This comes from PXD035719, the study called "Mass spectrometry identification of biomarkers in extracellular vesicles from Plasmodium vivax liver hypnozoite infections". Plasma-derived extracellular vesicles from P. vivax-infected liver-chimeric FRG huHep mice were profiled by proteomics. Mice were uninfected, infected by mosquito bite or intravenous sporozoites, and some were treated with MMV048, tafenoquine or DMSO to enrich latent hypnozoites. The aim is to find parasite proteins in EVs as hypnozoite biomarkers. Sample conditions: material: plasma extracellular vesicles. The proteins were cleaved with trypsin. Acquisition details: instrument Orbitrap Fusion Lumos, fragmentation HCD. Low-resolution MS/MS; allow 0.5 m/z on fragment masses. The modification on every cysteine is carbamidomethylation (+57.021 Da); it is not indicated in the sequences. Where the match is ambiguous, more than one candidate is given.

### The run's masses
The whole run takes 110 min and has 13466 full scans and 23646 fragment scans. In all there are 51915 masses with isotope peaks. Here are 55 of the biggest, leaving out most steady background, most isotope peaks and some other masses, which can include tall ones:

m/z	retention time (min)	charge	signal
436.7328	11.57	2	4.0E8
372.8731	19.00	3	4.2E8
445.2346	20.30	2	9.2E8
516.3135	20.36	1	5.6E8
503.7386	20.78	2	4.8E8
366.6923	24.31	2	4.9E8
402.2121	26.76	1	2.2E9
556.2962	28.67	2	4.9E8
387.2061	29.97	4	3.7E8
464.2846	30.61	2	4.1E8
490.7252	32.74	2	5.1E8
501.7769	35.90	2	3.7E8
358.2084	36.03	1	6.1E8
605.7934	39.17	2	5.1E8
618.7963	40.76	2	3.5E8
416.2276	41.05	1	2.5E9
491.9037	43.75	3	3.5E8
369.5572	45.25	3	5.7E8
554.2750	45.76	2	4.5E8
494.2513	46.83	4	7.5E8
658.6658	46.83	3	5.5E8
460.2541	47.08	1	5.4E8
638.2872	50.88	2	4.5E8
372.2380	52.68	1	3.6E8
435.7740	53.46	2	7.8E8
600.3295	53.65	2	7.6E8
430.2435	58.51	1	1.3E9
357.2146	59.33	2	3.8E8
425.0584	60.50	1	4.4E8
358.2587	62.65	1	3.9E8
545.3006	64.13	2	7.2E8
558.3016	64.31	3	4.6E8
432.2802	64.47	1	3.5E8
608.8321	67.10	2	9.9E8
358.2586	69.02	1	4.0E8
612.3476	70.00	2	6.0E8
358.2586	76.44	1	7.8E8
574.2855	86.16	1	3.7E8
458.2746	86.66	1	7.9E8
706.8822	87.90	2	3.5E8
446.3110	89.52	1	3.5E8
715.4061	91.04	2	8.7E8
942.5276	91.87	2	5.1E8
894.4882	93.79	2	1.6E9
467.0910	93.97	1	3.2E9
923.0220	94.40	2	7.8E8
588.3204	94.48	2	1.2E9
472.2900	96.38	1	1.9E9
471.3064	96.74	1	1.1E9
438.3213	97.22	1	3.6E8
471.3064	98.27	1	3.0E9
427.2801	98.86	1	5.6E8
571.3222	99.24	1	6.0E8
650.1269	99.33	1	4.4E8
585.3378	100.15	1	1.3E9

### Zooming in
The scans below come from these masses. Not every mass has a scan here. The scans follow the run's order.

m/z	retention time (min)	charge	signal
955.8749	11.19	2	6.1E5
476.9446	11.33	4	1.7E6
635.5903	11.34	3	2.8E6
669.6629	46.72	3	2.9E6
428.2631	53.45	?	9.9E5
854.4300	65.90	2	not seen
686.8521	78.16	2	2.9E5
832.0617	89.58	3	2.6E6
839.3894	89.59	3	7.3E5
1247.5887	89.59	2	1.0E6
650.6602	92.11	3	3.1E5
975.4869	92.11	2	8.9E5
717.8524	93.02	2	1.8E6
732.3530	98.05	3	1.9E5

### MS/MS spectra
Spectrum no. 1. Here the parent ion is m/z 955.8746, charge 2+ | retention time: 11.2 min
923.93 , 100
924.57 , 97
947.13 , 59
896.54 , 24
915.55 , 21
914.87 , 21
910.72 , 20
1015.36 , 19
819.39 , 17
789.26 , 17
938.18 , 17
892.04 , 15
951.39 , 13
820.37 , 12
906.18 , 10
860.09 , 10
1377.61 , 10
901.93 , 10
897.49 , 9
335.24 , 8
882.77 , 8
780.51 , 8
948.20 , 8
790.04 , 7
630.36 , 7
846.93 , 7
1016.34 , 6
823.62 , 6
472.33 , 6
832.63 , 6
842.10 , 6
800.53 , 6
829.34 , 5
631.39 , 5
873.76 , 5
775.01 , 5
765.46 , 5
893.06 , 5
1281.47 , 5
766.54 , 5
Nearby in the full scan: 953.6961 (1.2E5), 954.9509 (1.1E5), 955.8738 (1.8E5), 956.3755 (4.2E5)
Top candidate: M[Oxidation]ADEAGSEADHEGTHSTK with a sodium ion in place of a proton (+21.982 Da) (unlocalised) (prob. 0.40)
Annotation: [(335.24, "y3"), (472.33, "y4"), (630.36, "y6"), (896.54, "y8"), (1377.61, "y13"), (846.93, "y16++"), (1015.36, "b10"), (1281.47, "b12"), (780.51, "y15-H2O++"), (789.26, "b8-H2O or y15++"), (947.13, "prec-H2O++"), (897.49, "y8 isotope"), (1016.34, "b10 isotope")]

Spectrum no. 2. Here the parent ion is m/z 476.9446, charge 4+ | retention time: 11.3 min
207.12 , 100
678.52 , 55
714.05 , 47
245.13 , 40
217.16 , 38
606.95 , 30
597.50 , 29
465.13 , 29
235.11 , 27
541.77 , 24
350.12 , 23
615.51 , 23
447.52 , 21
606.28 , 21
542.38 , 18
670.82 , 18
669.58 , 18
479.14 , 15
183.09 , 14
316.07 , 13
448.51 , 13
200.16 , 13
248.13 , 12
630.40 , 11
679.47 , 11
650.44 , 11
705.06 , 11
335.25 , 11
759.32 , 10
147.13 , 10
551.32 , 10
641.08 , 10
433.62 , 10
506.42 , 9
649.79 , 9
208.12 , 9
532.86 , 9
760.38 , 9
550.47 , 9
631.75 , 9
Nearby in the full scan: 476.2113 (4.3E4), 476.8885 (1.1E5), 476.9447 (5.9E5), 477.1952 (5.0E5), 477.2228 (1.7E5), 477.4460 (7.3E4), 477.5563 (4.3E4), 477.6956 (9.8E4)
Top candidate: M[Dioxidation]ADEAGSEADHEGTHSTK (prob. 0.85)
Annotation: [(147.13, "y1"), (248.13, "y2"), (335.25, "y3"), (630.40, "y6"), (759.32, "y7"), (506.42, "y9++"), (541.77, "y10++"), (606.28, "y11++"), (649.79, "y12++"), (678.52, "y13++"), (714.05, "y14++"), (235.11, "b2"), (350.12, "b3"), (479.14, "b4"), (217.16, "b2-H2O"), (207.12, "a2")]

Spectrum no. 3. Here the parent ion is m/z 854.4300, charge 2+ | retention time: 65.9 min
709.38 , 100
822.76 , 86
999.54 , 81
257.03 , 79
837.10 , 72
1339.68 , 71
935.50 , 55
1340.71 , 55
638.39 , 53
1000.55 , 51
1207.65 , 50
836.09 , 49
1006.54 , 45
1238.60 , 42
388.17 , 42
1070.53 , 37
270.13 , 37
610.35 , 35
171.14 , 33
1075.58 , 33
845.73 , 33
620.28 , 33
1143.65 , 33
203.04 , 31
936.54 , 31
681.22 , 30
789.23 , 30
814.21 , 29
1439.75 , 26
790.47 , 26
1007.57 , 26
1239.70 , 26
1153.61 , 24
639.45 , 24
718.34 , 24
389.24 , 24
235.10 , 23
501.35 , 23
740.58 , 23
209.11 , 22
Top candidate: TTANLHAPIFSM[Oxidation]NFK (prob. 0.99)
Annotation: [(789.23, "y6"), (999.54, "y8"), (1070.53, "y9"), (1207.65, "y10"), (718.34, "y12++"), (203.04, "b2"), (388.17, "b4"), (501.35, "b5"), (638.39, "b6"), (709.38, "b7"), (1153.61, "b11"), (620.28, "b6-H2O"), (610.35, "a6"), (845.73, "prec-H2O++"), (639.45, "b6 isotope"), (1000.55, "y8 isotope")]

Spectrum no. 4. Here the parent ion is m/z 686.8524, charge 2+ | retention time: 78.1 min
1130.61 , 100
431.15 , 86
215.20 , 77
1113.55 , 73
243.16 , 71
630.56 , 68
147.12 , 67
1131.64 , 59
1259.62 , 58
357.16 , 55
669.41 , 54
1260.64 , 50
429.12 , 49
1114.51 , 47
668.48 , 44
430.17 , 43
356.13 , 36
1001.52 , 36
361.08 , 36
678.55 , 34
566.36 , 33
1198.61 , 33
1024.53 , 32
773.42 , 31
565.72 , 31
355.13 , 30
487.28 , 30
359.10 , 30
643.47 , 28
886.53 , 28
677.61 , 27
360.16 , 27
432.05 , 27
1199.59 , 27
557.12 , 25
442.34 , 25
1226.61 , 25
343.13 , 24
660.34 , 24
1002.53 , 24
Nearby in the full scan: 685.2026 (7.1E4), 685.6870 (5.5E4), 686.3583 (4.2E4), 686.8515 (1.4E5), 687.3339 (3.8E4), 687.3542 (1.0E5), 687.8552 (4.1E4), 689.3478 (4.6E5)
Top candidate: no peptide assigned

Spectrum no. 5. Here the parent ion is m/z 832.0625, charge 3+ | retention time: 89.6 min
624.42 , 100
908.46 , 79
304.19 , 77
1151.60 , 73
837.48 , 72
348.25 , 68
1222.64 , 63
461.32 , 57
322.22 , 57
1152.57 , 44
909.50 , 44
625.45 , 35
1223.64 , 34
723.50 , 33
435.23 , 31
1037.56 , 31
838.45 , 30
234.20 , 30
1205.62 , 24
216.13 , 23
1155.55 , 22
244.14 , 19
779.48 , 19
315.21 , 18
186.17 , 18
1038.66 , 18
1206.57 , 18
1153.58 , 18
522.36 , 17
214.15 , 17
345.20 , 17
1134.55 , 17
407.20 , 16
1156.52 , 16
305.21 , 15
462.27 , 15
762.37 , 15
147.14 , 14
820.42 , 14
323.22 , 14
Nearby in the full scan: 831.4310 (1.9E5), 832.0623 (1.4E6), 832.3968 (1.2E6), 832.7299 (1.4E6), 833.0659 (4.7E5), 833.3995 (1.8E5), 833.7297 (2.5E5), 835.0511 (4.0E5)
Top candidate: SSFLSQEYSGSVANEANVYLNSK (prob. 0.99)
Annotation: [(147.14, "y1"), (234.20, "y2"), (348.25, "y3"), (461.32, "y4"), (624.42, "y5"), (723.50, "y6"), (837.48, "y7"), (908.46, "y8"), (1037.56, "y9"), (1151.60, "y10"), (1222.64, "y11"), (322.22, "b3"), (435.23, "b4"), (522.36, "b5"), (779.48, "b7"), (216.13, "y2-H2O"), (1134.55, "y10-NH3"), (1205.62, "y11-NH3"), (304.19, "b3-H2O"), (762.37, "b7-NH3"), (1155.55, "b11-H2O"), (407.20, "a4"), (820.42, "y7-NH3 or b16-H2O++"), (462.27, "y4 isotope"), (625.45, "y5 isotope"), (838.45, "y7 isotope"), (909.50, "y8 isotope"), (1038.66, "y9 isotope"), (1152.57, "y10 isotope"), (1156.52, "b11-H2O isotope"), (1206.57, "y11-NH3 isotope"), (1223.64, "y11 isotope")]

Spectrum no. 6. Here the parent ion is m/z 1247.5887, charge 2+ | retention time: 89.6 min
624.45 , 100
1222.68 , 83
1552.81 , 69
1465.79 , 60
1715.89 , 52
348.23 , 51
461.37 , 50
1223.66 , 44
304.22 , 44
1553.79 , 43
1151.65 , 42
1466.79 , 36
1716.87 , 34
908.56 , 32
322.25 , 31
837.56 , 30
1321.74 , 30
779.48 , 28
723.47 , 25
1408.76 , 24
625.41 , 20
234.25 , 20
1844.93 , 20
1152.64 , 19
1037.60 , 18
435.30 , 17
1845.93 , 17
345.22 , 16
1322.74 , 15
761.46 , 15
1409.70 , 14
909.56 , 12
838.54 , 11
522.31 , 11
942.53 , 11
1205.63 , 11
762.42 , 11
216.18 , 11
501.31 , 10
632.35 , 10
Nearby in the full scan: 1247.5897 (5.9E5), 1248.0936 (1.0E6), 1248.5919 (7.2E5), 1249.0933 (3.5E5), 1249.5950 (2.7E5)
The same neutral mass as scan 5, in a different charge state and at about the same time. Recurring here: that scan's y4, y5, y6, y7, y8, y9, y10 and y11.
Top candidate: SSFLSQEYSGSVANEANVYLNSK (prob. 0.99)
Annotation: [(234.25, "y2"), (348.23, "y3"), (461.37, "y4"), (624.45, "y5"), (723.47, "y6"), (837.56, "y7"), (908.56, "y8"), (1037.60, "y9"), (1151.65, "y10"), (1222.68, "y11"), (1321.74, "y12"), (1408.76, "y13"), (1465.79, "y14"), (1552.81, "y15"), (1715.89, "y16"), (1844.93, "y17"), (322.25, "b3"), (435.30, "b4"), (522.31, "b5"), (779.48, "b7"), (942.53, "b8"), (216.18, "y2-H2O"), (1205.63, "y11-NH3"), (304.22, "b3-H2O"), (632.35, "b6-H2O"), (761.46, "b7-H2O"), (625.41, "y5 isotope"), (838.54, "y7 isotope"), (909.56, "y8 isotope"), (1152.64, "y10 isotope"), (1223.66, "y11 isotope"), (1322.74, "y12 isotope"), (1409.70, "y13 isotope"), (1466.79, "y14 isotope"), (1553.79, "y15 isotope"), (1716.87, "y16 isotope"), (1845.93, "y17 isotope")]

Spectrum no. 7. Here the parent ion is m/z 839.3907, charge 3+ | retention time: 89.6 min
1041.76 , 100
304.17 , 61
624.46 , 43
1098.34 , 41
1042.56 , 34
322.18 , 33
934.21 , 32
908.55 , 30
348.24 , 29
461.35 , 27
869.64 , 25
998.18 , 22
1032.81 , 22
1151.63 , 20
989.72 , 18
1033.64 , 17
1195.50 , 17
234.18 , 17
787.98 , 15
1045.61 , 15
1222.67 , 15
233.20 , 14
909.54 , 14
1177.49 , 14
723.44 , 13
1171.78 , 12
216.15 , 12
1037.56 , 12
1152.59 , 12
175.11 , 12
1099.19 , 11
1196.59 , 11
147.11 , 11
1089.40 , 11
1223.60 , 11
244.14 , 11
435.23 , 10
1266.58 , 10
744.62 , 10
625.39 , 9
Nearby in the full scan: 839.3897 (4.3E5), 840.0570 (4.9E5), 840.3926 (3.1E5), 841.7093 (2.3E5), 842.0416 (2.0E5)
Top candidate: unassigned

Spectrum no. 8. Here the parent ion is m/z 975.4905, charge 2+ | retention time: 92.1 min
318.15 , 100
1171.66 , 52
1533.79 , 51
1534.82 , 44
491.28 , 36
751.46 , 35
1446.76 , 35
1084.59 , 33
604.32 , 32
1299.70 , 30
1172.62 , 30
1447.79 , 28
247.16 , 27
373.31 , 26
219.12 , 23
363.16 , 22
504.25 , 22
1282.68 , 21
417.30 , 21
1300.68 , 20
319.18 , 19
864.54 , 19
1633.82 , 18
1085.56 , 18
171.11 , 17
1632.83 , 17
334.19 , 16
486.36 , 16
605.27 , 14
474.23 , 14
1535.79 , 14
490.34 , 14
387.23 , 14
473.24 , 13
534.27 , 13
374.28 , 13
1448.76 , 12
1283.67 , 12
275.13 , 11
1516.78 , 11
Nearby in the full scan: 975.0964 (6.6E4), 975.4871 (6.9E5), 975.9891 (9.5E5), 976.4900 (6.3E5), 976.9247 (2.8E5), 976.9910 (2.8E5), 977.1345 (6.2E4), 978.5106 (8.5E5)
Top candidate: AVM[Oxidation]VSFQSGYLFIQTDK (prob. 0.99)
Annotation: [(363.16, "y3"), (491.28, "y4"), (604.32, "y5"), (751.46, "y6"), (864.54, "y7"), (1084.59, "y9"), (1171.66, "y10"), (1299.70, "y11"), (1446.76, "y12"), (1533.79, "y13"), (1632.83, "y14"), (171.11, "b2"), (318.15, "b3"), (417.30, "b4"), (504.25, "b5"), (473.24, "y4-H2O"), (474.23, "y4-NH3"), (1282.68, "y11-NH3"), (1516.78, "y13-NH3"), (486.36, "b5-H2O"), (605.27, "y5 isotope"), (1085.56, "y9 isotope"), (1172.62, "y10 isotope"), (1283.67, "y11-NH3 isotope"), (1300.68, "y11 isotope"), (1447.79, "y12 isotope"), (1534.82, "y13 isotope"), (1633.82, "y14 isotope")]

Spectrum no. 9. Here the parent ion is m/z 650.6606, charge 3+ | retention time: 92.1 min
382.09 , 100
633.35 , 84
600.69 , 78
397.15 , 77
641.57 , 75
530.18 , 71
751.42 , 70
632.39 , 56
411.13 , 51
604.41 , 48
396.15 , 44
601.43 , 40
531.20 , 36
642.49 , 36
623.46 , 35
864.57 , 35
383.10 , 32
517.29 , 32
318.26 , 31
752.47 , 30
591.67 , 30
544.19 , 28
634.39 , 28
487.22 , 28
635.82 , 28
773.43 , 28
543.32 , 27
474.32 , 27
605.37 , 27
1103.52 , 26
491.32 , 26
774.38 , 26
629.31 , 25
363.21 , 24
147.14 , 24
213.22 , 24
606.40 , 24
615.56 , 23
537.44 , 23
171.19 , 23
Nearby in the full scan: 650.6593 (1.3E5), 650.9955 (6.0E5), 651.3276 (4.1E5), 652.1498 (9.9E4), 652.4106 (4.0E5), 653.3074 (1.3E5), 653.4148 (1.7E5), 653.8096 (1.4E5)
The same neutral mass as scan 8, at another charge and at about the same time. The peaks in common include that scan's b2, b3, y3, y4, y5, y6 and y7.
Top candidate: AVM[Oxidation]VSFQSGYLFIQTDK (prob. 0.99)
Annotation: [(147.14, "y1"), (363.21, "y3"), (491.32, "y4"), (604.41, "y5"), (751.42, "y6"), (864.57, "y7"), (171.19, "b2"), (318.26, "b3"), (544.19, "b10++"), (600.69, "b11++"), (474.32, "y4-NH3"), (633.35, "b6-H2O"), (634.39, "b6-H2O isotope"), (752.47, "y6 isotope")]

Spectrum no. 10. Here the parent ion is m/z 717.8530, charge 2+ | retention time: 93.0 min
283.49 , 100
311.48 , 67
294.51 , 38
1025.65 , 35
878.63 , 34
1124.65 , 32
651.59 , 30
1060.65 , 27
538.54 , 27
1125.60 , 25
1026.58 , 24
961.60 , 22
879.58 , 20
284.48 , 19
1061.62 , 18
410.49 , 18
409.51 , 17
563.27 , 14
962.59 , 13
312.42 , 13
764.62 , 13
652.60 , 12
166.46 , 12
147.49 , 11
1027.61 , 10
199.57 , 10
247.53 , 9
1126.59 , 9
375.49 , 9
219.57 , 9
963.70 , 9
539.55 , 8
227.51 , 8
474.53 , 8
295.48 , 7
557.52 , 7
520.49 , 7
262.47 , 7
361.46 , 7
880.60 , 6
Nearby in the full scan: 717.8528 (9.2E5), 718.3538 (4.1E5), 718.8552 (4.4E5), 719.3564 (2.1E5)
Top candidate: YFVM[Oxidation]NLIEDFK (prob. 0.99)
Annotation: [(147.49, "y1"), (294.51, "y2"), (409.51, "y3"), (538.54, "y4"), (651.59, "y5"), (764.62, "y6"), (878.63, "y7"), (1025.65, "y8"), (1124.65, "y9"), (563.27, "y9++"), (311.48, "b2"), (410.49, "b3"), (557.52, "b4"), (520.49, "y4-H2O"), (283.49, "a2"), (652.60, "y5 isotope"), (879.58, "y7 isotope"), (1026.58, "y8 isotope"), (1125.60, "y9 isotope")]

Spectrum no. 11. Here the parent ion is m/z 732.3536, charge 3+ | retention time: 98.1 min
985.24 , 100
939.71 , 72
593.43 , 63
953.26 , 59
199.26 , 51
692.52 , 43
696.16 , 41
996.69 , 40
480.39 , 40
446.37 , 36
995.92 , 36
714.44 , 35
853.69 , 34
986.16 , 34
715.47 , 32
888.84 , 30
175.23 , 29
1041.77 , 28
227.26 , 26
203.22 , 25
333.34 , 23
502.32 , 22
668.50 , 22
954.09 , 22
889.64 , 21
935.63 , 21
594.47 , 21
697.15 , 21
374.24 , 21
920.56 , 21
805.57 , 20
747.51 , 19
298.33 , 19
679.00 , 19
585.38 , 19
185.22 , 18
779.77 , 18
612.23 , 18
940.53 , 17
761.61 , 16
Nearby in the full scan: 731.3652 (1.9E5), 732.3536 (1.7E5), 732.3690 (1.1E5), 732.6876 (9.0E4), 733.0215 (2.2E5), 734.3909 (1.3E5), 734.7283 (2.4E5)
Top candidate: ILGDM[Oxidation]QPGDYFDLVLFGTR with a sodium ion in place of a proton (+21.982 Da) (unlocalised) (prob. 0.70); or ILGDMQP[Oxidation]GDYFDLVLFGTR, carrying a sodium ion in place of a proton (+21.982 Da) at an undetermined site (prob. 0.20)
Too few site-determining ions to place the modification firmly.
Annotation for the first candidate: [(175.23, "y1"), (333.34, "y3"), (480.39, "y4"), (593.43, "y5"), (692.52, "y6"), (805.57, "y7"), (920.56, "y8"), (761.61, "y13++"), (985.24, "y17++"), (1041.77, "y18++"), (227.26, "b2"), (696.16, "b12++"), (199.26, "a2"), (594.47, "y5 isotope")]

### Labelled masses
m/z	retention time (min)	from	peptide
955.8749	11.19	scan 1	M[Oxidation]ADEAGSEADHEGTHSTK + a sodium ion in place of a proton (+21.982 Da) (site open) (only a guess)
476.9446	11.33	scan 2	M[Dioxidation]ADEAGSEADHEGTHSTK
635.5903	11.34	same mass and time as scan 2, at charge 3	M[Dioxidation]ADEAGSEADHEGTHSTK
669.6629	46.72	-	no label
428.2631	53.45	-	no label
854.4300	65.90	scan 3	TTANLHAPIFSM[Oxidation]NFK
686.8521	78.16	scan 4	no label
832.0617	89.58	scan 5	SSFLSQEYSGSVANEANVYLNSK
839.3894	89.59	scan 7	no label
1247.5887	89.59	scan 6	SSFLSQEYSGSVANEANVYLNSK
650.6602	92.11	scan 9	AVM[Oxidation]VSFQSGYLFIQTDK
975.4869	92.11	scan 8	AVM[Oxidation]VSFQSGYLFIQTDK
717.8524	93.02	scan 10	YFVM[Oxidation]NLIEDFK
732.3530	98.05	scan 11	ILGDM[Oxidation]QPGDYFDLVLFGTR with a sodium ion in place of a proton (+21.982 Da); the site is not settled (site uncertain)